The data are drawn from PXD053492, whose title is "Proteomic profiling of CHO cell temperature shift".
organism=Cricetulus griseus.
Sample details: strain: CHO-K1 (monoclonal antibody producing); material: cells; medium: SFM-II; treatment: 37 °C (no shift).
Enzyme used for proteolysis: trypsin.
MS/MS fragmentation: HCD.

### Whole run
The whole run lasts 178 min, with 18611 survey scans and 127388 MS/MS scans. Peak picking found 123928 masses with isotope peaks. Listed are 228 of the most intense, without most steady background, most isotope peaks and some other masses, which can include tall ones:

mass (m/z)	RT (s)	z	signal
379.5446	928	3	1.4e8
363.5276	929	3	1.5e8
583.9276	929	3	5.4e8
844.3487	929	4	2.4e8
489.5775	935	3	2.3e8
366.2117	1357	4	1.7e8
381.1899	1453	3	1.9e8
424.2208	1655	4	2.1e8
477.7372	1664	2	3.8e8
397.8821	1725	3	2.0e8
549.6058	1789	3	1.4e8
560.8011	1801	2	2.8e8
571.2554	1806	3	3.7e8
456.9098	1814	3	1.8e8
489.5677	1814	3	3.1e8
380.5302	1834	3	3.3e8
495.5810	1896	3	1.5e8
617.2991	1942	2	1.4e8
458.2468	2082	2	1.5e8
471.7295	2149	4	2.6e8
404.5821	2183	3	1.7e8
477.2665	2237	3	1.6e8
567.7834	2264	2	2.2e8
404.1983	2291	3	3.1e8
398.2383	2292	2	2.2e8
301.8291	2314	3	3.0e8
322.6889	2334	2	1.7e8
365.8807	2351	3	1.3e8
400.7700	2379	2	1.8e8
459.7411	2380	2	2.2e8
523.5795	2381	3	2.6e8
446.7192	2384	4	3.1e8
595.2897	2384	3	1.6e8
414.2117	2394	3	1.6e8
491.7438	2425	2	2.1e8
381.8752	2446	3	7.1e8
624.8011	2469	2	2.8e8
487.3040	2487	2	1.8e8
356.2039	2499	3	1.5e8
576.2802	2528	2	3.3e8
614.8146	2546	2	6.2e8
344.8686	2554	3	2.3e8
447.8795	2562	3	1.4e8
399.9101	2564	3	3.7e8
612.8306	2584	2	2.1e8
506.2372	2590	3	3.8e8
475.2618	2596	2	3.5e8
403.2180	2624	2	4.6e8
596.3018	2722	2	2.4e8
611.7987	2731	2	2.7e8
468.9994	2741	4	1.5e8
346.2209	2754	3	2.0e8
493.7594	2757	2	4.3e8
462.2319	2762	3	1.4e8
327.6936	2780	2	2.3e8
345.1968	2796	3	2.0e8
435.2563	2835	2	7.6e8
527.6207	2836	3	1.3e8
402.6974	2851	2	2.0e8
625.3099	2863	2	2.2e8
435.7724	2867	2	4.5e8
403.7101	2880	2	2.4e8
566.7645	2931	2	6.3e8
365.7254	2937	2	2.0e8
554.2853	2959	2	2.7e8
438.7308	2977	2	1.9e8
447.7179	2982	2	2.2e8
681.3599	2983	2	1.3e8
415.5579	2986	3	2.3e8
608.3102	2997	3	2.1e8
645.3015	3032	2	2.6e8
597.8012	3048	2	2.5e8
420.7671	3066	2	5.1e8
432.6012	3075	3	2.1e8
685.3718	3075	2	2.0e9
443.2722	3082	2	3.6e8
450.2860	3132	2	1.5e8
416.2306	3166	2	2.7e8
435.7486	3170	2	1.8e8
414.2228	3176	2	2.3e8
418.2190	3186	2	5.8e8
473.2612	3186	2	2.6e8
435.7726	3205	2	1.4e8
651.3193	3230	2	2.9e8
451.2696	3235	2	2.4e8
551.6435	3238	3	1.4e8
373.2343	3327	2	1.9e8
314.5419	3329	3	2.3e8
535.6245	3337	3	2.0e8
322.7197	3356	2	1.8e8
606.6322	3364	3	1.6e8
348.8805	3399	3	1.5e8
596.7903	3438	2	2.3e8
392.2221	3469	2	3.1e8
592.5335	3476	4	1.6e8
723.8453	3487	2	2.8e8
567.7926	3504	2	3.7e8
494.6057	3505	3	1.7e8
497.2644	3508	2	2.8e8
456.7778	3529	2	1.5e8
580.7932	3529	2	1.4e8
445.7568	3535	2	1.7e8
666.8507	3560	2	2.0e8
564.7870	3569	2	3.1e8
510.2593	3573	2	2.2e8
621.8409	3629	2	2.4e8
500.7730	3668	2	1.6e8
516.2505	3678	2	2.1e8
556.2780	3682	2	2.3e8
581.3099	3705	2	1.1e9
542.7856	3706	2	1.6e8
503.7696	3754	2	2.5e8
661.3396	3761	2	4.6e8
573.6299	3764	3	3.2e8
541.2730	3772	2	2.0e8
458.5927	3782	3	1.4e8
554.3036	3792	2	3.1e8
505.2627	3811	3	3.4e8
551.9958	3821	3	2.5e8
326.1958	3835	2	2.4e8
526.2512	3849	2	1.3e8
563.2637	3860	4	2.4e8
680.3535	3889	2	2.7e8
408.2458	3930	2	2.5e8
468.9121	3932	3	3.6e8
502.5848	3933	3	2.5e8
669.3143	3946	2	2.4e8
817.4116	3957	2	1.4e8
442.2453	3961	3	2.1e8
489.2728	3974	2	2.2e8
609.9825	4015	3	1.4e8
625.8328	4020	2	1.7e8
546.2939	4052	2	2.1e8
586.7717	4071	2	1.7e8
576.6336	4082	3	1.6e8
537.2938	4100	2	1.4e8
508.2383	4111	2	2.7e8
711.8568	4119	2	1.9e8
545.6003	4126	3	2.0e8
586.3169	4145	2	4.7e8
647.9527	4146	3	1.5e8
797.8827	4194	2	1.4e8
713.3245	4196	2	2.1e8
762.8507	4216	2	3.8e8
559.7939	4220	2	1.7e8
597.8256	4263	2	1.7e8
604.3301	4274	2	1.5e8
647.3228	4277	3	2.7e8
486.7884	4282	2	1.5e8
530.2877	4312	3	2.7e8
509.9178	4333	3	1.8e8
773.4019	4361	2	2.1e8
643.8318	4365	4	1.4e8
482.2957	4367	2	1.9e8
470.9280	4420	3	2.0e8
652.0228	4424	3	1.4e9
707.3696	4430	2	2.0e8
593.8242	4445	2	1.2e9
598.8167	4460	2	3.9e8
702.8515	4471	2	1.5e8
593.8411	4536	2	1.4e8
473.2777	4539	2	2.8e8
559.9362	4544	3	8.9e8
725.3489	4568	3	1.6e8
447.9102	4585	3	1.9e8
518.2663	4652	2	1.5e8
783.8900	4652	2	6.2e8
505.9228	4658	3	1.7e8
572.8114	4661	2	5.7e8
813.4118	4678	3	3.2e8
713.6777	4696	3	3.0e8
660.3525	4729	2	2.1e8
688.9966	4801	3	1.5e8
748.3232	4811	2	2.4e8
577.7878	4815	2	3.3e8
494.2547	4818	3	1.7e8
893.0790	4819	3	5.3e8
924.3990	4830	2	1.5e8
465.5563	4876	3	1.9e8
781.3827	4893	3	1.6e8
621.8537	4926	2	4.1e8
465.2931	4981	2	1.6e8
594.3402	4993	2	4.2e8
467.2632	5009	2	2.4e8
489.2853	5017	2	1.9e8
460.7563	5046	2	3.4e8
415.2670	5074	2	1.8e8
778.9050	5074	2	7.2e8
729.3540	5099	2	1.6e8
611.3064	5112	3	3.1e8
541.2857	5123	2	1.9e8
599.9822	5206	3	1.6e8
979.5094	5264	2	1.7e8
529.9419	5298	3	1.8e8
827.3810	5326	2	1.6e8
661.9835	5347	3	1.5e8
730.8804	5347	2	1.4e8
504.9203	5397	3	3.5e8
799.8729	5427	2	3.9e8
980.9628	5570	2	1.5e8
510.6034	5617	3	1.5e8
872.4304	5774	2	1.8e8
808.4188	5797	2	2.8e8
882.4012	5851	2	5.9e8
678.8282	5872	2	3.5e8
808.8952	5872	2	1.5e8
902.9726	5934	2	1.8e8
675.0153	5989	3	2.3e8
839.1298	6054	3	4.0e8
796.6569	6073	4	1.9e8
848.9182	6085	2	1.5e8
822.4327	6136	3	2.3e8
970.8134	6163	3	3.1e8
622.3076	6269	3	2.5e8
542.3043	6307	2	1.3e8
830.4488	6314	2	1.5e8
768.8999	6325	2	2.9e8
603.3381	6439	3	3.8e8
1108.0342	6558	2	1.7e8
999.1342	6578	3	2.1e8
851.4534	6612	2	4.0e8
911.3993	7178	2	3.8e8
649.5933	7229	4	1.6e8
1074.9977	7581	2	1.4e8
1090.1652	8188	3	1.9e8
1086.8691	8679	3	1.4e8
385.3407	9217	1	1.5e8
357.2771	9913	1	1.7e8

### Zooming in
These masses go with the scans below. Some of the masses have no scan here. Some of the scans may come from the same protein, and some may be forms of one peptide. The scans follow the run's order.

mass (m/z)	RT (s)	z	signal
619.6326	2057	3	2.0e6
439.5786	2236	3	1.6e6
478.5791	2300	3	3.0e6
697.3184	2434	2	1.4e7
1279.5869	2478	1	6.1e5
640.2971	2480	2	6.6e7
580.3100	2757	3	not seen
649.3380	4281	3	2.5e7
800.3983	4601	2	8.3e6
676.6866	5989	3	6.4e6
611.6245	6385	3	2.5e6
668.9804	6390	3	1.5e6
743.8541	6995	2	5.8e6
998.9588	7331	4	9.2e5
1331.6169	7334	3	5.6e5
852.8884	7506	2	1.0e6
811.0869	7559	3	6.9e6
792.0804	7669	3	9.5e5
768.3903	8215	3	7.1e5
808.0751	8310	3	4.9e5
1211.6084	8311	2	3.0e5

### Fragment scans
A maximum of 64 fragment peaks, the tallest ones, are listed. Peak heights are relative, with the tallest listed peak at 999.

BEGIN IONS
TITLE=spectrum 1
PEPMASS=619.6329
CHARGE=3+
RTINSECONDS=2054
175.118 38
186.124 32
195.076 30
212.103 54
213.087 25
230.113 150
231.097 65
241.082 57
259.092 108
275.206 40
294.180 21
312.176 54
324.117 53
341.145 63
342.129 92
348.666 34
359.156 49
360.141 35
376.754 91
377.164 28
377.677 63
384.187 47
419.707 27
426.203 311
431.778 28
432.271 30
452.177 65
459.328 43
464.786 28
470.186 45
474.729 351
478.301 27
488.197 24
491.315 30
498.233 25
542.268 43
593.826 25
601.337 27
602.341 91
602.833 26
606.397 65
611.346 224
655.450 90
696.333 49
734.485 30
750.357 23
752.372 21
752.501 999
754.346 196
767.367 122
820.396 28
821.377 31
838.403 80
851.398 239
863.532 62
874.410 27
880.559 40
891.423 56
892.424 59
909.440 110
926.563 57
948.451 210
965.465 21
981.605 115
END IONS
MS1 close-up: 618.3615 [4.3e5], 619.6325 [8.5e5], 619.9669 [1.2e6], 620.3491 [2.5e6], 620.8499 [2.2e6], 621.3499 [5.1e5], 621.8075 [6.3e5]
Assignments: 175.118 -> y(1), 312.176 -> y(2), 377.677 -> y(6)^2+, 384.187 -> internal APNT, 426.203 -> y(7)^2+, 474.729 -> y(8)^2+, 498.233 -> internal PNTNA, 542.268 -> y(4), 696.333 -> b(7), 754.346 -> y(6), 767.367 -> b(8), 820.396 -> b(9)-18, 821.377 -> b(9)-17, 838.403 -> b(9), 851.398 -> y(7), 891.423 -> b(10)-18, 892.424 -> b(10)-18 isotope, 909.440 -> b(10), 948.451 -> y(8)
First choice: TPAPNTNAAAPPPDTEHR
Posterior probability: 99%
Source protein: Calpastatin (Cast, A0A9J7FIS5)
Further peaks fit a co-eluting peptide: EETQPPVALKK (2+), giving 259.092 -> b(2), 275.206 -> y(2), 360.141 -> b(3), 459.328 -> y(4), 488.197 -> b(4), 655.450 -> y(6), 752.501 -> y(7), 880.559 -> y(8), 981.605 -> y(9)

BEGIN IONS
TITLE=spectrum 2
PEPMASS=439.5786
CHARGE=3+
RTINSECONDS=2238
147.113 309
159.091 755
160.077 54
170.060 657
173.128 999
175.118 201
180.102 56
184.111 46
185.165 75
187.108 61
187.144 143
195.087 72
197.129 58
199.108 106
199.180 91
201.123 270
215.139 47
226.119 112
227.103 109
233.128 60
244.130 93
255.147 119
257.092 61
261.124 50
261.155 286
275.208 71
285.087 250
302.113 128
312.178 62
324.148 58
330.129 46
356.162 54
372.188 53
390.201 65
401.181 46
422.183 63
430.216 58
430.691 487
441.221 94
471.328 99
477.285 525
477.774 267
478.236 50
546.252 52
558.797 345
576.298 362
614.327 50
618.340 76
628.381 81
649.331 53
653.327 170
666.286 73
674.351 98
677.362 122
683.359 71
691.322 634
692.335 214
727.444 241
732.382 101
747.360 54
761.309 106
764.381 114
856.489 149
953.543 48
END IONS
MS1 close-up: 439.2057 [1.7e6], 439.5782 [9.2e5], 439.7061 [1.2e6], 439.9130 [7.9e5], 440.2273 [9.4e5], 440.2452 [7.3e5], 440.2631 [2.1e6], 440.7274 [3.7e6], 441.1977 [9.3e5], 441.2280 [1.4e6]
Assignments: 147.113 -> y(1), 173.128 -> a(2), 201.123 -> b(2), 275.208 -> y(2), 471.328 -> y(4), 727.444 -> y(7), 856.489 -> y(8), 953.543 -> y(9)
First choice: SLYPEGQAPVKK
Posterior probability: 90%
Source protein: Transgelin (Tagln2, G3H7Z2)

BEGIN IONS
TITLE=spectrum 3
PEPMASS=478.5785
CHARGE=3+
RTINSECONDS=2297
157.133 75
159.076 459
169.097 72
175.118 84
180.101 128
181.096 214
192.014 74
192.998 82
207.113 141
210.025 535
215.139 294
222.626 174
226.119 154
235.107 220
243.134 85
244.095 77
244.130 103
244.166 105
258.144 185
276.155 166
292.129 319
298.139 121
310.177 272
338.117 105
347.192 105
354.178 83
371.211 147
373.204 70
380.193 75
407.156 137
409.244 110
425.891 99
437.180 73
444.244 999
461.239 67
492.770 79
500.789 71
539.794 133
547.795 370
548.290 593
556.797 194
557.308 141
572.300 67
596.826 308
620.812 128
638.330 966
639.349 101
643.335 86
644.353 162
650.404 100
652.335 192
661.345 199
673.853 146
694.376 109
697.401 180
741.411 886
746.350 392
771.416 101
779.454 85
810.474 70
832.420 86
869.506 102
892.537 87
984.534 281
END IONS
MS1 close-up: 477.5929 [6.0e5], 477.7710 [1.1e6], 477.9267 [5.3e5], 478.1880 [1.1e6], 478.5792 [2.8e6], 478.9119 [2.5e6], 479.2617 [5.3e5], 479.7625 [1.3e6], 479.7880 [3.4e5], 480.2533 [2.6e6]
Assignments: 159.076 -> b(2), 169.097 -> internal PA, 207.113 -> internal AY-28, 222.626 -> y(4)^2+, 235.107 -> internal AY, 244.130 -> internal DK, 258.144 -> y(2)-18, 276.155 -> y(2), 292.129 -> internal YQ, 298.139 -> internal PAE, 347.192 -> y(3), 371.211 -> y(7)^2+, 407.156 -> internal YQD, 425.891 -> y(11)^3+, 444.244 -> y(4), 492.770 -> y(9)^2+, 547.795 -> y(10)-18^2+, 548.290 -> y(10)-17^2+, 556.797 -> y(10)^2+, 638.330 -> y(11)^2+, 673.853 -> y(12)^2+, 741.411 -> y(7), 869.506 -> y(8), 984.534 -> y(9)
First choice: SAYQDKPSLPAEK
Posterior probability: 99%
Source protein: Calpastatin (Cast, A0A9J7FIS5)

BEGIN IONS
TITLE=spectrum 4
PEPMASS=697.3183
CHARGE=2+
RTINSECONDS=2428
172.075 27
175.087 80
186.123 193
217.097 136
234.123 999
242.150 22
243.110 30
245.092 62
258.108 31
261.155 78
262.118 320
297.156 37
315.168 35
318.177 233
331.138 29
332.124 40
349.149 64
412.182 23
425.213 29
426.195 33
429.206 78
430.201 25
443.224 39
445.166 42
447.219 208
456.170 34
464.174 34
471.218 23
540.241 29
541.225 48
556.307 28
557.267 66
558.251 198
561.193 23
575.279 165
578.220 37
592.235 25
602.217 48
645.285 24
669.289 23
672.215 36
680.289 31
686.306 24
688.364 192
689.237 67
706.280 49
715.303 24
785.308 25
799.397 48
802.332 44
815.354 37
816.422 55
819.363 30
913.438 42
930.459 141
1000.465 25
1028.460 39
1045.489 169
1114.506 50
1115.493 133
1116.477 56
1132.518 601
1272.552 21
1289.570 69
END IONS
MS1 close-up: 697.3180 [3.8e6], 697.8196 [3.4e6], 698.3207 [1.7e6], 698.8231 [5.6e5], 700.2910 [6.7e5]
Assignments: 186.123 -> internal GK, 234.123 -> a(2), 242.150 -> internal QL, 243.110 -> internal NQ, 245.092 -> b(2)-17, 258.108 -> internal QE, 261.155 -> y(2), 262.118 -> b(2), 297.156 -> internal EGK-18, 315.168 -> internal EGK, 318.177 -> y(3), 331.138 -> b(3)-18, 332.124 -> b(3)-17, 349.149 -> b(3), 429.206 -> y(4)-18, 443.224 -> internal QEGK, 445.166 -> internal SDNQ, 447.219 -> y(4), 464.174 -> b(4), 471.218 -> internal DNQL, 557.267 -> y(5)-18, 558.251 -> y(5)-17, 561.193 -> b(5)-17, 575.279 -> y(5), 578.220 -> b(5), 688.364 -> y(6), 706.280 -> b(6), 799.397 -> y(7)-17, 802.332 -> b(7)-17, 816.422 -> y(7), 819.363 -> b(7), 913.438 -> y(8)-17, 930.459 -> y(8), 1028.460 -> y(9)-17, 1045.489 -> y(9), 1114.506 -> y(10)-18, 1132.518 -> y(10)
First choice: NFSDNQLQEGKN
Posterior probability: 99%
Source protein: Transgelin (Tagln2, G3H7Z2)

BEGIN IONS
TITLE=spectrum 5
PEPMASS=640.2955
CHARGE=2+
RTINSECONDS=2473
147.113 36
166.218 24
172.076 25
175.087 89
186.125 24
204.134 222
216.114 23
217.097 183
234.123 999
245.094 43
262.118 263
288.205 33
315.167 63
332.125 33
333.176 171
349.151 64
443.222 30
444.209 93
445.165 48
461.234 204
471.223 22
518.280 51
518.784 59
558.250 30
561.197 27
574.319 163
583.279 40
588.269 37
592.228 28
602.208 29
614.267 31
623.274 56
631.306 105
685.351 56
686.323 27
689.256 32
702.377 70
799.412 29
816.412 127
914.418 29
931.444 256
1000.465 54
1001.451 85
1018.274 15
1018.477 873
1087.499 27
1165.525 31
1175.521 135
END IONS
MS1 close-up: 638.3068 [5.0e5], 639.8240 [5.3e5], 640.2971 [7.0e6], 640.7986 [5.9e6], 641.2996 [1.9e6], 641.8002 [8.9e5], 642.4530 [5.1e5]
Compared with scan 4, the neutral mass is about 114.05 Da lighter. Recurring here: scan 4's b(2) and b(3). Shifted by that mass: scan 4's y(2) to 147.113 (y(1) here), y(3) to 204.134 (y(2) here), y(4) to 333.176 (y(3) here), y(5) to 461.234 (y(4) here), y(6) to 574.319 (y(5) here).
Assignments: 147.113 -> y(1), 186.125 -> y(2)-18, 204.134 -> y(2), 234.123 -> a(2), 245.094 -> b(2)-17, 262.118 -> b(2), 315.167 -> y(3)-18, 332.125 -> b(3)-17, 333.176 -> y(3), 349.151 -> b(3), 443.222 -> y(4)-18, 444.209 -> y(4)-17, 445.165 -> internal SDNQ, 461.234 -> y(4), 561.197 -> b(5)-17, 574.319 -> y(5), 583.279 -> y(10)^2+, 685.351 -> y(6)-17, 689.256 -> b(6)-17, 702.377 -> y(6), 816.412 -> y(7), 914.418 -> y(8)-17, 931.444 -> y(8), 1000.465 -> y(9)-18, 1001.451 -> y(9)-17, 1018.477 -> y(9)
First choice: NFSDNQLQEGK
Posterior probability: 99%
Source protein: Transgelin (Tagln2, G3H7Z2)

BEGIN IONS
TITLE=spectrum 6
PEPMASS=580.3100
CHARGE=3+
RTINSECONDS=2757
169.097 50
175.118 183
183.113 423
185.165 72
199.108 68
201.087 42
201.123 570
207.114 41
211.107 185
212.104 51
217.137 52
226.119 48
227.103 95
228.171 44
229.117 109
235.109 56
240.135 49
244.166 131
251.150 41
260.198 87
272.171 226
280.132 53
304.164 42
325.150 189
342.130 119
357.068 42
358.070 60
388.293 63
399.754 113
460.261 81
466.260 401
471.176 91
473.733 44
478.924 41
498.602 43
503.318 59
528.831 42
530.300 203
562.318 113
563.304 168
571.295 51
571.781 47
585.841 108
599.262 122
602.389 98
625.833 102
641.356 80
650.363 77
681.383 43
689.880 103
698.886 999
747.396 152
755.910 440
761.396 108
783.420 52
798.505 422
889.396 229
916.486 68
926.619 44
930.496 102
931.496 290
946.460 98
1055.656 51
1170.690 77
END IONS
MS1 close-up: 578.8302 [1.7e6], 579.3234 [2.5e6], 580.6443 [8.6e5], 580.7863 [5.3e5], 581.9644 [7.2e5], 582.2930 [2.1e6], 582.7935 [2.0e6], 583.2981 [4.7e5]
Assignments: 199.108 -> internal PE-28, 201.123 -> a(2), 211.107 -> b(2)-18, 212.104 -> internal NP, 227.103 -> internal PE, 229.117 -> b(2), 260.198 -> y(2), 325.150 -> b(3)-18, 342.130 -> internal PED, 388.293 -> y(3), 399.754 -> y(7)^2+, 466.260 -> y(12)^3+, 471.176 -> internal PEDE, 503.318 -> y(4), 585.841 -> y(10)^2+, 602.389 -> y(5), 641.356 -> y(11)-18^2+, 650.363 -> y(11)^2+, 689.880 -> y(12)-18^2+, 698.886 -> y(12)^2+, 747.396 -> y(13)-17^2+, 755.910 -> y(13)^2+, 798.505 -> y(7), 926.619 -> y(8), 1055.656 -> y(9), 1170.690 -> y(10)
First choice: EVNPEDEKPVVDKLK
Posterior probability: 99%
Source protein: Calpastatin (Cast, A0A9J7FIS5)

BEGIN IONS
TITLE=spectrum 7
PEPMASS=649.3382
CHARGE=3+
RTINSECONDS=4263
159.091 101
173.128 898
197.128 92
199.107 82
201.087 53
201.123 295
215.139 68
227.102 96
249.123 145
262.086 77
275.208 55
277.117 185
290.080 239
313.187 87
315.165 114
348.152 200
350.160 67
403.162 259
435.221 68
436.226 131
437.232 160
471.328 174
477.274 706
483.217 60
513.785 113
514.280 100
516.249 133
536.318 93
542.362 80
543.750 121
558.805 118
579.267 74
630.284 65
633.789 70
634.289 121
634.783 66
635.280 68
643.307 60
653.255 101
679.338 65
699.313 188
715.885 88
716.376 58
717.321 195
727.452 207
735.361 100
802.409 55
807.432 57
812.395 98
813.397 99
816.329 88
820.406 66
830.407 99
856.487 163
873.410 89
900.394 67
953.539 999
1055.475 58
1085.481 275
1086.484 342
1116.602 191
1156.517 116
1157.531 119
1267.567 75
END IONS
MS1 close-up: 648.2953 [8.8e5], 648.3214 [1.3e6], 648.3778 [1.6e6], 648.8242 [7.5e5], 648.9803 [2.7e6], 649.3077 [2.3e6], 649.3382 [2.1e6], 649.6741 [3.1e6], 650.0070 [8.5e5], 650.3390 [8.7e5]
Against scan 2, the neutral mass is about 629.28 Da heavier. Shared peaks include scan 2's y(2), y(4), y(7), y(8) and y(9). Shifted by that mass: scan 2's b(2) to 830.407 (b(7) here).
Assignments: 173.128 -> internal SL-28, 197.128 -> internal PV, 199.107 -> internal PE-28, 201.123 -> internal SL, 227.102 -> internal PE, 262.086 -> a(2), 275.208 -> y(2), 290.080 -> b(2), 315.165 -> internal INS, 403.162 -> b(3), 471.328 -> y(4), 477.274 -> y(9)^2+, 483.217 -> internal PEGQA, 516.249 -> b(4), 542.362 -> y(5), 558.805 -> y(10)^2+, 630.284 -> b(5), 699.313 -> b(6)-18, 715.885 -> y(13)^2+, 717.321 -> b(6), 727.452 -> y(7), 802.409 -> a(7), 812.395 -> b(7)-18, 813.397 -> b(7)-18 isotope, 830.407 -> b(7), 856.487 -> y(8), 953.539 -> y(9), 1116.602 -> y(10)
First choice: C[Carbamidomethyl]ELINSLYPEGQAPVKK
Posterior probability: 99%
Source protein: Transgelin (Tagln2, G3H7Z2)

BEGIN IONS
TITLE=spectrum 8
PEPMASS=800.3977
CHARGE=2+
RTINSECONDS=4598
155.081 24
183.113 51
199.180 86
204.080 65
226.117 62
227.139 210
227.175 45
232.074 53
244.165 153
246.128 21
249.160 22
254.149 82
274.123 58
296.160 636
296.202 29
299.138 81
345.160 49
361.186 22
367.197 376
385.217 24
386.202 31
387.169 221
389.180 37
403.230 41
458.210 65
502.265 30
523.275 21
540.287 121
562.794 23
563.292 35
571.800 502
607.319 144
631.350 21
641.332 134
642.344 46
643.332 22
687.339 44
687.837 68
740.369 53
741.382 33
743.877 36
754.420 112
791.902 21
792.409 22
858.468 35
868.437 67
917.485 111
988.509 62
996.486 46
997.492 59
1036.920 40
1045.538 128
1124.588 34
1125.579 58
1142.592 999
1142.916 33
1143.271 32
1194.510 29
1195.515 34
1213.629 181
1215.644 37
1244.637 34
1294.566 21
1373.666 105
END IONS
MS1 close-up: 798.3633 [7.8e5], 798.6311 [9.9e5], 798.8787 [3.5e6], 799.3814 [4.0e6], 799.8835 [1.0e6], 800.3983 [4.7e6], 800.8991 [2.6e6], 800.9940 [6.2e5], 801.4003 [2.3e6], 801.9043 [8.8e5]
Assignments: 155.081 -> internal PG, 204.080 -> internal C[Carbamidomethyl]A-28, 226.117 -> internal APG, 227.139 -> b(2), 232.074 -> internal C[Carbamidomethyl]A, 246.128 -> internal LC[Carbamidomethyl]-28, 274.123 -> internal LC[Carbamidomethyl], 345.160 -> internal LC[Carbamidomethyl]A, 385.217 -> y(3)-18, 386.202 -> y(3)-17, 387.169 -> b(3), 389.180 -> internal PGAY, 403.230 -> y(3), 458.210 -> b(4), 502.265 -> internal PGAYL, 523.275 -> y(9)^2+, 540.287 -> y(4), 562.794 -> y(10)-18^2+, 563.292 -> y(10)-17^2+, 571.800 -> y(10)^2+, 607.319 -> y(11)^2+, 641.332 -> y(5), 687.339 -> y(12)^2+, 687.837 -> y(12)^2+ isotope, 743.877 -> y(13)^2+, 754.420 -> y(6), 917.485 -> y(7), 988.509 -> y(8), 1045.538 -> y(9), 1124.588 -> y(10)-18, 1125.579 -> y(10)-17, 1142.592 -> y(10), 1213.629 -> y(11), 1373.666 -> y(12)
First choice: [Acetyl]-ALC[Carbamidomethyl]APGAYLTHQQK
Posterior probability: 99%
Source protein: NADH dehydrogenase [ubiquinone] 1 beta subcomplex subunit 9 (LOC113830680, A0A9J7JYH3)

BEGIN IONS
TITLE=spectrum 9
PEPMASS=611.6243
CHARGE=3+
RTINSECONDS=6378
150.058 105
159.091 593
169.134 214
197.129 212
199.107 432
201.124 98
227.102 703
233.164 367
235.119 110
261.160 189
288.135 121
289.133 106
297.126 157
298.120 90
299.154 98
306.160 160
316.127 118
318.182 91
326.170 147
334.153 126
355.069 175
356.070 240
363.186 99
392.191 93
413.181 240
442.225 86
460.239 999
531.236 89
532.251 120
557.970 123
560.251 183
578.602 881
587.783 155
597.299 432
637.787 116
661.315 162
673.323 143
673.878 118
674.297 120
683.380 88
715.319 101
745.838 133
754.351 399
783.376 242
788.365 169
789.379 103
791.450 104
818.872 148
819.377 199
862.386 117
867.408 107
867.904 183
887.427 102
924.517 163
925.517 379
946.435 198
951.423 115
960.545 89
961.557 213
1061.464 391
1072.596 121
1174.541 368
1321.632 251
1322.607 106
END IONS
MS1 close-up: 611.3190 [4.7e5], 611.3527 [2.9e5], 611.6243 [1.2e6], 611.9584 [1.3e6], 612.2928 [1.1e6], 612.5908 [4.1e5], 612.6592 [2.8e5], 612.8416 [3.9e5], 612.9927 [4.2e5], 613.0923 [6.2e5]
Assignments: 159.091 -> imm. W, 169.134 -> a(2), 197.129 -> b(2), 199.107 -> internal PE-28, 227.102 -> internal PE, 233.164 -> internal FL-28, 235.119 -> internal HP, 261.160 -> internal FL, 288.135 -> internal EW-28, 298.120 -> internal EW-18, 299.154 -> y(5)^2+, 306.160 -> internal WF-28, 316.127 -> internal EW, 326.170 -> b(3), 334.153 -> internal WF, 363.186 -> y(3), 392.191 -> y(6)^2+, 413.181 -> internal PEW, 442.225 -> y(4)-18, 460.239 -> y(4), 531.236 -> y(8)^2+, 560.251 -> internal PEWF, 578.602 -> y(13)^3+, 587.783 -> y(9)^2+, 597.299 -> y(5), 661.315 -> y(10)^2+, 745.838 -> y(11)-17^2+, 754.351 -> y(11)^2+, 783.376 -> y(6), 818.872 -> y(12)^2+, 819.377 -> y(12)^2+ isotope, 867.408 -> y(13)^2+, 867.904 -> y(13)^2+ isotope, 887.427 -> b(7), 946.435 -> y(7), 1061.464 -> y(8), 1174.541 -> y(9), 1321.632 -> y(10)
First choice: VPEWFLDYWHPSEK
Posterior probability: 99%
Source protein: NADH dehydrogenase [ubiquinone] 1 beta subcomplex subunit 9 (LOC113830680, A0A9J7JYH3)

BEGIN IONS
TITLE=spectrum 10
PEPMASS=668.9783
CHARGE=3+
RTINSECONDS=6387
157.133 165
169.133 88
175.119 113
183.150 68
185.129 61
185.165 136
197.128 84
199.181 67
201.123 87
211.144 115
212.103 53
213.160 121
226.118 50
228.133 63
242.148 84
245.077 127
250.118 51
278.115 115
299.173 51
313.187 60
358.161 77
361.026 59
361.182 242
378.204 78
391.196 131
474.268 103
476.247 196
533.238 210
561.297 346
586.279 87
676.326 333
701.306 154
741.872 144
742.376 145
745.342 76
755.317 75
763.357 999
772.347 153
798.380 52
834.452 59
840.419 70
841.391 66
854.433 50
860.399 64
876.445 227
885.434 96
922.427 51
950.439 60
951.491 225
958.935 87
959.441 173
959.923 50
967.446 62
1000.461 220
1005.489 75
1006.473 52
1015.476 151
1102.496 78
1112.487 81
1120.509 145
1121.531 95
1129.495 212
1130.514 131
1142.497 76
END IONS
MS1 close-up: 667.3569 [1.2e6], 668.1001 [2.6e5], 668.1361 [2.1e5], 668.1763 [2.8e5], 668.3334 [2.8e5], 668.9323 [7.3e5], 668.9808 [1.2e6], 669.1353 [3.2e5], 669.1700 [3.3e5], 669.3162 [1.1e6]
Assignments: 157.133 -> internal AL-28, 175.119 -> y(1), 185.129 -> internal AL, 201.123 -> internal LS, 226.118 -> b(2)-18, 228.133 -> internal LN, 245.077 -> internal DE, 358.161 -> internal LDE, 361.182 -> y(3), 474.268 -> y(4), 561.297 -> y(5), 586.279 -> b(5), 676.326 -> y(6), 701.306 -> b(6), 745.342 -> y(7)-18, 755.317 -> b(7)-17, 763.357 -> y(7), 772.347 -> b(7), 876.445 -> y(8), 885.434 -> b(8), 1000.461 -> b(9), 1005.489 -> y(9), 1102.496 -> y(10)-18, 1112.487 -> b(10)-17, 1120.509 -> y(10), 1129.495 -> b(10)
First choice: DKDLNDALDELSDSLGER
Posterior probability: 99%
Source protein: Calpastatin (Cast, A0A9J7FIS5)

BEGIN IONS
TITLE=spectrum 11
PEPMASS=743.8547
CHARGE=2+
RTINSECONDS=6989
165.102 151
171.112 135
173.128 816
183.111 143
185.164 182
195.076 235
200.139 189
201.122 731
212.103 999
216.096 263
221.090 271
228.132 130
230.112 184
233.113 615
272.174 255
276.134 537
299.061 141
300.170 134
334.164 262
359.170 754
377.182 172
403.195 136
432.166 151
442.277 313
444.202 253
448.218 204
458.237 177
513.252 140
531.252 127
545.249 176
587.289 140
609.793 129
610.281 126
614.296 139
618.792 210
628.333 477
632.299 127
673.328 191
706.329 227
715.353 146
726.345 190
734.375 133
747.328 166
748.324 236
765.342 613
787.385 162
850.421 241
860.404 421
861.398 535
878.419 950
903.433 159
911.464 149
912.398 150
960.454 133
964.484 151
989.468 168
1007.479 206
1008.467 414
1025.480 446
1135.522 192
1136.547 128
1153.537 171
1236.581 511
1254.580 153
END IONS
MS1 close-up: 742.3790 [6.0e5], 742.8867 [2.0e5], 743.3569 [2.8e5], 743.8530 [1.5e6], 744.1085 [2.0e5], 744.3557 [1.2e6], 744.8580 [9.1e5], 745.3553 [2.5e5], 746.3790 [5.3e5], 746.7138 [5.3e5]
Assignments: 221.090 -> b(2), 233.113 -> y(2), 334.164 -> y(3), 359.170 -> internal FQT-18, 377.182 -> internal FQT, 432.166 -> internal NTTD, 444.202 -> y(4)-18, 448.218 -> b(4), 531.252 -> b(5)-18, 632.299 -> b(6)-18, 747.328 -> b(7)-18, 748.324 -> b(7)-17, 765.342 -> b(7), 850.421 -> a(8), 860.404 -> b(8)-18, 861.398 -> b(8)-17, 878.419 -> b(8), 1007.479 -> b(9)-18, 1008.467 -> b(9)-17, 1025.480 -> b(9), 1135.522 -> b(10)-18, 1136.547 -> b(10)-17, 1153.537 -> b(10), 1236.581 -> b(11)-18, 1254.580 -> b(11)
First choice: YGINTTDIFQTVD
Posterior probability: 99%
Source protein: Transgelin (Tagln2, G3H7Z2)

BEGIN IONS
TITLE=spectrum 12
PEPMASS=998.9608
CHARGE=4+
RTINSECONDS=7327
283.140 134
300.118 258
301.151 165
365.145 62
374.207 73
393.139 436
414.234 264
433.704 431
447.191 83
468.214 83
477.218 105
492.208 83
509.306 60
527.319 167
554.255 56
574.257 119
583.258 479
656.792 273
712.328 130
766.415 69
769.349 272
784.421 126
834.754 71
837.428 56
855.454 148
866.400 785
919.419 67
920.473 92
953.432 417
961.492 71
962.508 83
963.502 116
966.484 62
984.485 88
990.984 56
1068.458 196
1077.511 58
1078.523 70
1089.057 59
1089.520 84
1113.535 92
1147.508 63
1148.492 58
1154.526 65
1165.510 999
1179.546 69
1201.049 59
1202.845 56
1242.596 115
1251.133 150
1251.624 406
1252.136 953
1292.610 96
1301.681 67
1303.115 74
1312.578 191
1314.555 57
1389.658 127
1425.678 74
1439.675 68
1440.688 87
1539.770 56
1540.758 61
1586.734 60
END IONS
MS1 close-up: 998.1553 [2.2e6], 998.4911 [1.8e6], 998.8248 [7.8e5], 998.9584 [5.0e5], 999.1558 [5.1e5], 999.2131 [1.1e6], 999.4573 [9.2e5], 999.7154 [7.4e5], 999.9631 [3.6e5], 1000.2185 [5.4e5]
Assignments: 283.140 -> b(3)-18, 300.118 -> internal PDS, 301.151 -> b(3), 374.207 -> internal PYI, 414.234 -> b(4), 433.704 -> y(8)^2+, 468.214 -> y(9)-18^2+, 477.218 -> y(9)^2+, 509.306 -> b(5)-18, 527.319 -> b(5), 554.255 -> y(4), 574.257 -> y(11)-18^2+, 583.258 -> y(11)^2+, 656.792 -> y(12)^2+, 712.328 -> y(6), 766.415 -> b(7)-18, 769.349 -> y(7), 784.421 -> b(7), 855.454 -> b(8), 866.400 -> y(8), 953.432 -> y(9), 966.484 -> b(9)-18, 984.485 -> b(9), 1068.458 -> y(10), 1113.535 -> b(10), 1147.508 -> y(11)-18, 1148.492 -> y(11)-17, 1154.526 -> b(19)^2+, 1165.510 -> y(11), 1201.049 -> y(21)-17^2+, 1242.596 -> b(11), 1312.578 -> y(12), 1389.658 -> b(12), 1425.678 -> y(13)
First choice: ATQLLQEAEEEFWQNQHPQPYIFPDSPGGTSYER
Posterior probability: 99%
Source protein: NADH dehydrogenase [ubiquinone] 1 beta subcomplex subunit 9 (LOC113830680, A0A9J7JYH3)

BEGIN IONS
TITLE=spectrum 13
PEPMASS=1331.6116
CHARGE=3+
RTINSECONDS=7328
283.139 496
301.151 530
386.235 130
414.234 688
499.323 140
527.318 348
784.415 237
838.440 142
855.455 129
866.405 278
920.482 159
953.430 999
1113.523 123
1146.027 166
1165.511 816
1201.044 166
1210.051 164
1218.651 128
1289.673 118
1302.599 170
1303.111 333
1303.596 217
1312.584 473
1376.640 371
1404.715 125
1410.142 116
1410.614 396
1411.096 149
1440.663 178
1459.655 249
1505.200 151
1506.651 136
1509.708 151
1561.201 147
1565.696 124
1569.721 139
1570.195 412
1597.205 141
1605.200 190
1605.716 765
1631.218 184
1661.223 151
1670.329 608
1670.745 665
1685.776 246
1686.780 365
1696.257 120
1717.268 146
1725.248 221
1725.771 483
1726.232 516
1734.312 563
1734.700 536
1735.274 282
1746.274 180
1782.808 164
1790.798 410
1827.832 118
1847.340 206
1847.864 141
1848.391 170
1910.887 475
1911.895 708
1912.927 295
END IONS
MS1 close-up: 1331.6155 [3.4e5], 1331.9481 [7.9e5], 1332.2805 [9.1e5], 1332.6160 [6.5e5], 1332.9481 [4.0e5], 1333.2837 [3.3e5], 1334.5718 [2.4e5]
Same neutral mass as scan 12, in a different charge state and at about the same time. Shared peaks include that scan's b(4), b(5), b(7), b(8), y(8), y(9), y(11) and y(12).
Assignments: 283.139 -> b(3)-18, 301.151 -> b(3), 414.234 -> b(4), 499.323 -> a(5), 527.318 -> b(5), 784.415 -> b(7), 838.440 -> b(8)-17, 855.455 -> b(8), 866.405 -> y(8), 953.430 -> y(9), 1146.027 -> b(19)-17^2+, 1165.511 -> y(11), 1201.044 -> y(21)-17^2+, 1302.599 -> y(22)^2+, 1303.111 -> y(22)^2+ isotope, 1312.584 -> y(12), 1440.663 -> y(24)^2+, 1561.201 -> y(26)-17^2+, 1605.200 -> y(27)^2+, 1661.223 -> y(28)-17^2+, 1685.776 -> y(15), 1686.780 -> b(14)-17, 1725.248 -> y(29)-17^2+, 1910.887 -> y(17), 1911.895 -> y(17) isotope
First choice: ATQLLQEAEEEFWQNQHPQPYIFPDSPGGTSYER
Posterior probability: 90%
Source protein: NADH dehydrogenase [ubiquinone] 1 beta subcomplex subunit 9 (LOC113830680, A0A9J7JYH3)

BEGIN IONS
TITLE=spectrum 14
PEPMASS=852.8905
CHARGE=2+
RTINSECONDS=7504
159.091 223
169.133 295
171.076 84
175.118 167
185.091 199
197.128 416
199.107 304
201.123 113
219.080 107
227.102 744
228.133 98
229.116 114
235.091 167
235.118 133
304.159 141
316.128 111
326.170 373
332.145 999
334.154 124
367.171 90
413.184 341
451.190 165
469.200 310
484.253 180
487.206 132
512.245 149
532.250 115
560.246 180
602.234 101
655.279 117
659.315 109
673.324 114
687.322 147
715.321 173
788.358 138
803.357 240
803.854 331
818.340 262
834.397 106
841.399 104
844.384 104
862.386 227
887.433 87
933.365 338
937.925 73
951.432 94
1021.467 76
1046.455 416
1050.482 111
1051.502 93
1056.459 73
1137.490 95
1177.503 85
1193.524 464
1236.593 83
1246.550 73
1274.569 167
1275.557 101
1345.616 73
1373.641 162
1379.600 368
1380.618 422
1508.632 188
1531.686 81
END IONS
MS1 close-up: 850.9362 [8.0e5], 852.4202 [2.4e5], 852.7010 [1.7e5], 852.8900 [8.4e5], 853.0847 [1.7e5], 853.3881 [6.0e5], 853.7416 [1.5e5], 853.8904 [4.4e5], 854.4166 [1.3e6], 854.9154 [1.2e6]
Compared with scan 9, this peptide measures about 128.08 Da lighter. The peaks in common include that scan's b(2), b(3) and b(7). Moved by the same mass: that scan's y(4) to 332.145 (y(3) here), y(6) to 655.279 (y(5) here), y(7) to 818.340 (y(6) here), y(8) to 933.365 (y(7) here), y(9) to 1046.455 (y(8) here).
Assignments: 159.091 -> imm. W, 169.133 -> a(2), 185.091 -> internal PS, 197.128 -> b(2), 199.107 -> internal PE-28, 201.123 -> internal LD-28, 227.102 -> internal PE, 229.116 -> internal LD, 235.091 -> y(2), 235.118 -> internal HP, 316.128 -> internal EW, 326.170 -> b(3), 332.145 -> y(3), 334.154 -> internal WF, 413.184 -> internal PEW, 451.190 -> y(4)-18, 469.200 -> y(4), 484.253 -> a(4), 487.206 -> internal YWH, 512.245 -> b(4), 560.246 -> internal PEWF, 602.234 -> internal DYWH, 655.279 -> y(5), 659.315 -> b(5), 687.322 -> b(10)^2+, 788.358 -> internal PEWFLD, 803.357 -> y(12)^2+, 803.854 -> y(12)^2+ isotope, 818.340 -> y(6), 844.384 -> precursor-17^2+, 887.433 -> b(7), 933.365 -> y(7), 1046.455 -> y(8), 1050.482 -> b(8), 1193.524 -> y(9), 1236.593 -> b(9), 1373.641 -> b(10), 1379.600 -> y(10), 1508.632 -> y(11)
First choice: VPEWFLDYWHPSE
Posterior probability: 99%
Source protein: NADH dehydrogenase [ubiquinone] 1 beta subcomplex subunit 9 (LOC113830680, A0A9J7JYH3)

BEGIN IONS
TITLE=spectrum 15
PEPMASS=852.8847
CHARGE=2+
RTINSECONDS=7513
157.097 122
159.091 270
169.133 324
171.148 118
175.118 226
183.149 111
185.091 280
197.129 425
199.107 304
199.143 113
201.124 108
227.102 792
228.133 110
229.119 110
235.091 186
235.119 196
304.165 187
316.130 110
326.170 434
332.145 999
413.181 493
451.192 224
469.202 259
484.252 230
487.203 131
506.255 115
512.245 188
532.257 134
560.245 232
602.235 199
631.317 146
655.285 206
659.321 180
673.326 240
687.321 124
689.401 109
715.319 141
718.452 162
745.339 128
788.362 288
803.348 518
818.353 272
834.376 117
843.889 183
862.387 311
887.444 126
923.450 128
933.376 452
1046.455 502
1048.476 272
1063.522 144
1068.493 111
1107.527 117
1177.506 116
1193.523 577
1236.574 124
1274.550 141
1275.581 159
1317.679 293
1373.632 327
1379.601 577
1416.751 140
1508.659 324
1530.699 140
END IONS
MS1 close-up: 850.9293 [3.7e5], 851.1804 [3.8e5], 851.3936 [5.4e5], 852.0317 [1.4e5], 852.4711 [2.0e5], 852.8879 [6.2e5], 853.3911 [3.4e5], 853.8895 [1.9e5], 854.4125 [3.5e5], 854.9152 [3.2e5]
The same precursor as scan 14 and at about the same time. Recurring here: scan 14's y(5), y(6), y(7), y(8), y(9), y(10), y(11) and y(12)^2+.
Assignments: 157.097 -> internal PS-28, 159.091 -> imm. W, 169.133 -> a(2), 185.091 -> internal PS, 197.129 -> b(2), 199.107 -> internal PE-28, 201.124 -> internal LD-28, 227.102 -> internal PE, 229.119 -> internal LD, 235.091 -> y(2), 235.119 -> internal HP, 316.130 -> internal EW, 326.170 -> b(3), 332.145 -> y(3), 413.181 -> internal PEW, 451.192 -> y(4)-18, 469.202 -> y(4), 512.245 -> b(4), 602.235 -> internal DYWH, 655.285 -> y(5), 659.321 -> b(5), 687.321 -> b(10)^2+, 788.362 -> internal PEWFLD, 803.348 -> y(12)^2+, 818.353 -> y(6), 843.889 -> precursor-18^2+, 887.444 -> b(7), 933.376 -> y(7), 1046.455 -> y(8), 1193.523 -> y(9), 1236.574 -> b(9), 1373.632 -> b(10), 1379.601 -> y(10), 1508.659 -> y(11)
First choice: VPEWFLDYWHPSE
Posterior probability: 99%
Source protein: NADH dehydrogenase [ubiquinone] 1 beta subcomplex subunit 9 (LOC113830680, A0A9J7JYH3)

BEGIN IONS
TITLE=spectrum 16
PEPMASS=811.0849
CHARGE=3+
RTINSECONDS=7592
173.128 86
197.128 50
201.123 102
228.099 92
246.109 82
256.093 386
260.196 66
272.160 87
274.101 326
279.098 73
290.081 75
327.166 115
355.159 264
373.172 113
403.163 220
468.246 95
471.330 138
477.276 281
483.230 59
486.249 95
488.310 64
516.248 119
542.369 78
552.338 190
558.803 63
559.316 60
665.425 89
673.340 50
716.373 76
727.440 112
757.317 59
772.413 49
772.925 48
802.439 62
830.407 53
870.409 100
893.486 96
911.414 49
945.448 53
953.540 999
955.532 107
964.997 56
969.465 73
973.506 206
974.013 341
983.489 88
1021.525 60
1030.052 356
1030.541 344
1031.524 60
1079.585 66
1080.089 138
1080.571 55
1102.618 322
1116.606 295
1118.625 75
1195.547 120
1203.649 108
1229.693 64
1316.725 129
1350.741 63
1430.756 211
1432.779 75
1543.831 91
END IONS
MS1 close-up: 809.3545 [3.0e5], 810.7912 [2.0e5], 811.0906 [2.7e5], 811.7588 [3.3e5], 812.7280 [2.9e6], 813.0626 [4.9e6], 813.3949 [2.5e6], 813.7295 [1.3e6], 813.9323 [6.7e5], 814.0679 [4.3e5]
Compared with scan 7, this peptide measures about 485.24 Da heavier. Recurring here: that scan's y(4), y(5), y(7), y(9), y(9)^2+, y(10) and y(10)^2+.
Assignments: 173.128 -> internal TV-28, 197.128 -> internal PV, 201.123 -> internal TV, 246.109 -> a(3), 256.093 -> b(3)-18, 274.101 -> b(3), 290.081 -> internal C[Carbamidomethyl]E, 355.159 -> b(4)-18, 373.172 -> b(4), 403.163 -> internal LC[Carbamidomethyl]E, 468.246 -> b(5)-18, 471.330 -> y(4), 477.276 -> y(9)^2+, 486.249 -> b(5), 516.248 -> internal LC[Carbamidomethyl]EL, 542.369 -> y(5), 558.803 -> y(10)^2+, 727.440 -> y(7), 757.317 -> b(7)-18, 772.413 -> y(14)^2+, 870.409 -> b(8)-18, 893.486 -> y(16)^2+, 953.540 -> y(9), 964.997 -> y(17)-17^2+, 973.506 -> y(17)^2+, 974.013 -> y(17)^2+ isotope, 983.489 -> b(9)-18, 1021.525 -> y(18)-17^2+, 1030.052 -> y(18)^2+, 1079.585 -> y(19)^2+, 1080.089 -> y(19)^2+ isotope, 1116.606 -> y(10), 1229.693 -> y(11), 1316.725 -> y(12), 1430.756 -> y(13), 1543.831 -> y(14)
First choice: DGTVLC[Carbamidomethyl]ELINSLYPEGQAPVKK
Posterior probability: 99%
Source protein: Transgelin (Tagln2, G3H7Z2)

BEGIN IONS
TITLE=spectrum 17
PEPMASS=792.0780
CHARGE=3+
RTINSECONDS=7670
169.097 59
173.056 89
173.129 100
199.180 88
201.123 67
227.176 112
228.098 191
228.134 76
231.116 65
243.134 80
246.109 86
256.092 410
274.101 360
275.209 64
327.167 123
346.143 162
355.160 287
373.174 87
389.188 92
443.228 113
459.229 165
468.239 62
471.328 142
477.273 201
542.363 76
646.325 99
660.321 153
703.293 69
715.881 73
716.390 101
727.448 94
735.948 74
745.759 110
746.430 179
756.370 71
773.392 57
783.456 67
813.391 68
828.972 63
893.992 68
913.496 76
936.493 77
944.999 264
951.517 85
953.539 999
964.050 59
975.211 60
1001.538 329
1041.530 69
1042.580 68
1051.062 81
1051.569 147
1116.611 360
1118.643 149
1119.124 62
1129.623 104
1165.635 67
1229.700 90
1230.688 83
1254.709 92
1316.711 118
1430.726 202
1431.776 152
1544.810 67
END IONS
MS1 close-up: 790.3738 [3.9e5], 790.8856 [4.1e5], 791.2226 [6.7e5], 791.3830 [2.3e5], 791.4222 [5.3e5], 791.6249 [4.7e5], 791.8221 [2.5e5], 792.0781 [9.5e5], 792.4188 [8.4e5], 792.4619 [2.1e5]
Relative to scan 16, this peptide measures about 57.02 Da lighter. Recurring here: that scan's y(4), y(5), y(7), y(9), y(9)^2+, y(10), y(11) and y(12). Moved by the same mass, divided by the ion's charge: that scan's y(17)^2+ to 944.999, y(18)^2+ to 1001.538, y(19)^2+ to 1051.062.
Assignments: 169.097 -> internal AP, 173.056 -> b(2), 173.129 -> internal TV-28, 199.180 -> internal LI-28, 201.123 -> internal TV, 227.176 -> internal LI, 228.134 -> internal IN, 243.134 -> internal EL, 246.109 -> a(3), 256.092 -> b(3)-18, 274.101 -> b(3), 275.209 -> y(2), 346.143 -> internal LCE, 355.160 -> b(4)-18, 373.174 -> b(4), 459.229 -> internal LCEL, 468.239 -> b(5)-18, 471.328 -> y(4), 477.273 -> y(9)^2+, 542.363 -> y(5), 715.881 -> y(13)^2+, 727.448 -> y(7), 813.391 -> b(8)-18, 828.972 -> y(15)^2+, 936.493 -> y(17)-17^2+, 944.999 -> y(17)^2+, 953.539 -> y(9), 1001.538 -> y(18)^2+, 1051.062 -> y(19)^2+, 1051.569 -> y(19)^2+ isotope, 1116.611 -> y(10), 1229.700 -> y(11), 1316.711 -> y(12)
First choice: DGTVLCELINSLYPEGQAPVKK
Posterior probability: 99%
Source protein: Transgelin (Tagln2, G3H7Z2)

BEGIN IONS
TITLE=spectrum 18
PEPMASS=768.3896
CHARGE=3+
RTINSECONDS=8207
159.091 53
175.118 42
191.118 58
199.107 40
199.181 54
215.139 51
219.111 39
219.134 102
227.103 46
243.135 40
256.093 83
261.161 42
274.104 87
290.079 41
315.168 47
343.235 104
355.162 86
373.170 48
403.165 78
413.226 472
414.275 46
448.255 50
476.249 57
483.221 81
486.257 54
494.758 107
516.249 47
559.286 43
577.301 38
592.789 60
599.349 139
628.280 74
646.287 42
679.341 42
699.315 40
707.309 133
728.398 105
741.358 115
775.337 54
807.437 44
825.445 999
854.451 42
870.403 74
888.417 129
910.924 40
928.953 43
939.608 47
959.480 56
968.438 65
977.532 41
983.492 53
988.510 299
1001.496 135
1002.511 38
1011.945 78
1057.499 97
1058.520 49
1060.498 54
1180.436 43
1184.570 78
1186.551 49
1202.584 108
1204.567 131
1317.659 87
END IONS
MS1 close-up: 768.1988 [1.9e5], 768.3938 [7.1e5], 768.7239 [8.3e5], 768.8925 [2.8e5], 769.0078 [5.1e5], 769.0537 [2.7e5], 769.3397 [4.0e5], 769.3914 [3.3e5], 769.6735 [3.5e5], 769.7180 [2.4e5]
Compared with scan 16, the neutral mass is about 128.09 Da lighter. The peaks in common include scan 16's b(3), b(4) and b(5). Shifted by that mass, divided by the ion's charge: that scan's y(4) to 343.235 (y(3) here), y(5) to 414.275 (y(4) here), y(7) to 599.349 (y(6) here), y(9) to 825.445 (y(8) here), y(9)^2+ to 413.226 (y(8)^2+ here).
Assignments: 199.107 -> internal PE-28, 215.139 -> internal EL-28, 227.103 -> internal PE, 243.135 -> internal EL, 256.093 -> b(3)-18, 274.104 -> b(3), 290.079 -> internal C[Carbamidomethyl]E, 315.168 -> internal INS, 343.235 -> y(3), 355.162 -> b(4)-18, 373.170 -> b(4), 403.165 -> internal LC[Carbamidomethyl]E, 413.226 -> y(8)^2+, 414.275 -> y(4), 483.221 -> internal PEGQA, 486.257 -> b(5), 494.758 -> y(9)^2+, 516.249 -> internal LC[Carbamidomethyl]EL, 599.349 -> y(6), 628.280 -> b(6)-18, 646.287 -> b(6), 728.398 -> y(7), 775.337 -> b(7), 807.437 -> y(8)-18, 825.445 -> y(8), 870.403 -> b(8)-18, 888.417 -> b(8), 983.492 -> b(9)-18, 988.510 -> y(9), 1001.496 -> b(9), 1184.570 -> b(11)-18, 1202.584 -> b(11)
First choice: DGTVLC[Carbamidomethyl]ELINSLYPEGQAPVK
Posterior probability: 99%
Source protein: Transgelin (Tagln2, G3H7Z2)

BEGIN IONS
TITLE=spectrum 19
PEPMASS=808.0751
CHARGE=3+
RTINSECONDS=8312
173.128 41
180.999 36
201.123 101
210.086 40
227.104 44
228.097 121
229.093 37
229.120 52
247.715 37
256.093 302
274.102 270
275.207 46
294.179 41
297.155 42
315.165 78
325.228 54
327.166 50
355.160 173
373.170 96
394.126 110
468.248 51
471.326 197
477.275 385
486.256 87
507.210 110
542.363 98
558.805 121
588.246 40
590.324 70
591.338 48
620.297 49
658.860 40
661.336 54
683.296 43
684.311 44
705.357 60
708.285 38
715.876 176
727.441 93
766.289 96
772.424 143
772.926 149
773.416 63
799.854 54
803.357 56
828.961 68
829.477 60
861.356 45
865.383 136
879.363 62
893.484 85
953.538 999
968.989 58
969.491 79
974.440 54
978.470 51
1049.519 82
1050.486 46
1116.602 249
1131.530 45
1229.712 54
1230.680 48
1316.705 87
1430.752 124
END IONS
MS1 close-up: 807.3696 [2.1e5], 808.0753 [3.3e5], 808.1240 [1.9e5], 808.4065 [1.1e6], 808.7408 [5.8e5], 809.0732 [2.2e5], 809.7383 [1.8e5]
Compared with scan 16, this peptide measures about 9.03 Da lighter. Recurring here: scan 16's y(9), y(9)^2+, y(10), y(10)^2+, y(12), y(13), y(14)^2+ and y(16)^2+. Moved by the same mass, divided by the ion's charge: that scan's y(17)^2+ to 968.989.
Assignments: 173.128 -> internal TV-28, 201.123 -> internal TV, 256.093 -> b(3)-18, 274.102 -> b(3), 275.207 -> y(2), 297.155 -> internal QAP, 315.165 -> internal INS, 355.160 -> b(4)-18, 373.170 -> b(4), 394.126 -> internal LC[Trioxidation]E, 468.248 -> b(5)-18, 471.326 -> y(4), 477.275 -> y(9)^2+, 486.256 -> b(5), 507.210 -> internal LC[Trioxidation]EL, 542.363 -> y(5), 558.805 -> y(10)^2+, 658.860 -> y(12)^2+, 715.876 -> y(13)^2+, 727.441 -> y(7), 766.289 -> b(7), 772.424 -> y(14)^2+, 772.926 -> y(14)^2+ isotope, 828.961 -> y(15)^2+, 861.356 -> b(8)-18, 879.363 -> b(8), 893.484 -> y(16)^2+, 953.538 -> y(9), 968.989 -> y(17)^2+, 969.491 -> y(17)^2+ isotope, 974.440 -> b(9)-18, 1116.602 -> y(10), 1316.705 -> y(12), 1430.752 -> y(13)
First choice: DGTVLC[Trioxidation]ELINSLYPEGQAPVKK
Posterior probability: 90%
Source protein: Transgelin (Tagln2, G3H7Z2)

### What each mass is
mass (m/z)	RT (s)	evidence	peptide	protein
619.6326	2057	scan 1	TPAPNTNAAAPPPDTEHR	Cast
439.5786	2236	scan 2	SLYPEGQAPVKK	Tagln2
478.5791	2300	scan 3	SAYQDKPSLPAEK	Cast
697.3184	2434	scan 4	NFSDNQLQEGKN	Tagln2
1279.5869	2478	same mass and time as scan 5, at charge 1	NFSDNQLQEGK	Tagln2
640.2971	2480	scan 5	NFSDNQLQEGK	Tagln2
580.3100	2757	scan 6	EVNPEDEKPVVDKLK	Cast
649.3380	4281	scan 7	C[Carbamidomethyl]ELINSLYPEGQAPVKK	Tagln2
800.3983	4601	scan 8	[Acetyl]-ALC[Carbamidomethyl]APGAYLTHQQK	NADH dehydrogenase [ubiquinone] 1 beta subcomplex subunit 9 (A0A9J7JYH3)
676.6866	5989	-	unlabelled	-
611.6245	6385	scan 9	VPEWFLDYWHPSEK	NADH dehydrogenase [ubiquinone] 1 beta subcomplex subunit 9 (A0A9J7JYH3)
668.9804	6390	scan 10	DKDLNDALDELSDSLGER	Cast
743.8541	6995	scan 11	YGINTTDIFQTVD	Tagln2
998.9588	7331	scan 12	ATQLLQEAEEEFWQNQHPQPYIFPDSPGGTSYER	NADH dehydrogenase [ubiquinone] 1 beta subcomplex subunit 9 (A0A9J7JYH3)
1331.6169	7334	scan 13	ATQLLQEAEEEFWQNQHPQPYIFPDSPGGTSYER	NADH dehydrogenase [ubiquinone] 1 beta subcomplex subunit 9 (A0A9J7JYH3)
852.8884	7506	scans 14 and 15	VPEWFLDYWHPSE	NADH dehydrogenase [ubiquinone] 1 beta subcomplex subunit 9 (A0A9J7JYH3)
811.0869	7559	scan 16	DGTVLC[Carbamidomethyl]ELINSLYPEGQAPVKK	Tagln2
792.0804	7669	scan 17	DGTVLCELINSLYPEGQAPVKK	Tagln2
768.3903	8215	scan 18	DGTVLC[Carbamidomethyl]ELINSLYPEGQAPVK	Tagln2
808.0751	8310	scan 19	DGTVLC[Trioxidation]ELINSLYPEGQAPVKK	Tagln2
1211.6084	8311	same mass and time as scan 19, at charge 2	DGTVLC[Trioxidation]ELINSLYPEGQAPVKK	Tagln2

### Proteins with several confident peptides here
- Scans 1, 3, 6 and 10: 4 peptides of Calpastatin (Cast, A0A9J7FIS5). These scans cover residues 462-474, 527-541 and 628-663 of its 791 residues.
- Scans 2, 4, 5, 7, 11, 16, 17, 18 and 19: 7 peptides of Transgelin (Tagln2, G3H7Z2). These scans cover residues 58-79, 103-115 and 161-172 of its 199 residues.
- Scans 8, 9, 12, 13, 14 and 15: 4 peptides of NADH dehydrogenase [ubiquinone] 1 beta subcomplex subunit 9 (LOC113830680, A0A9J7JYH3). These scans cover residues 2-15, 60-93 and 99-112 of its 179 residues.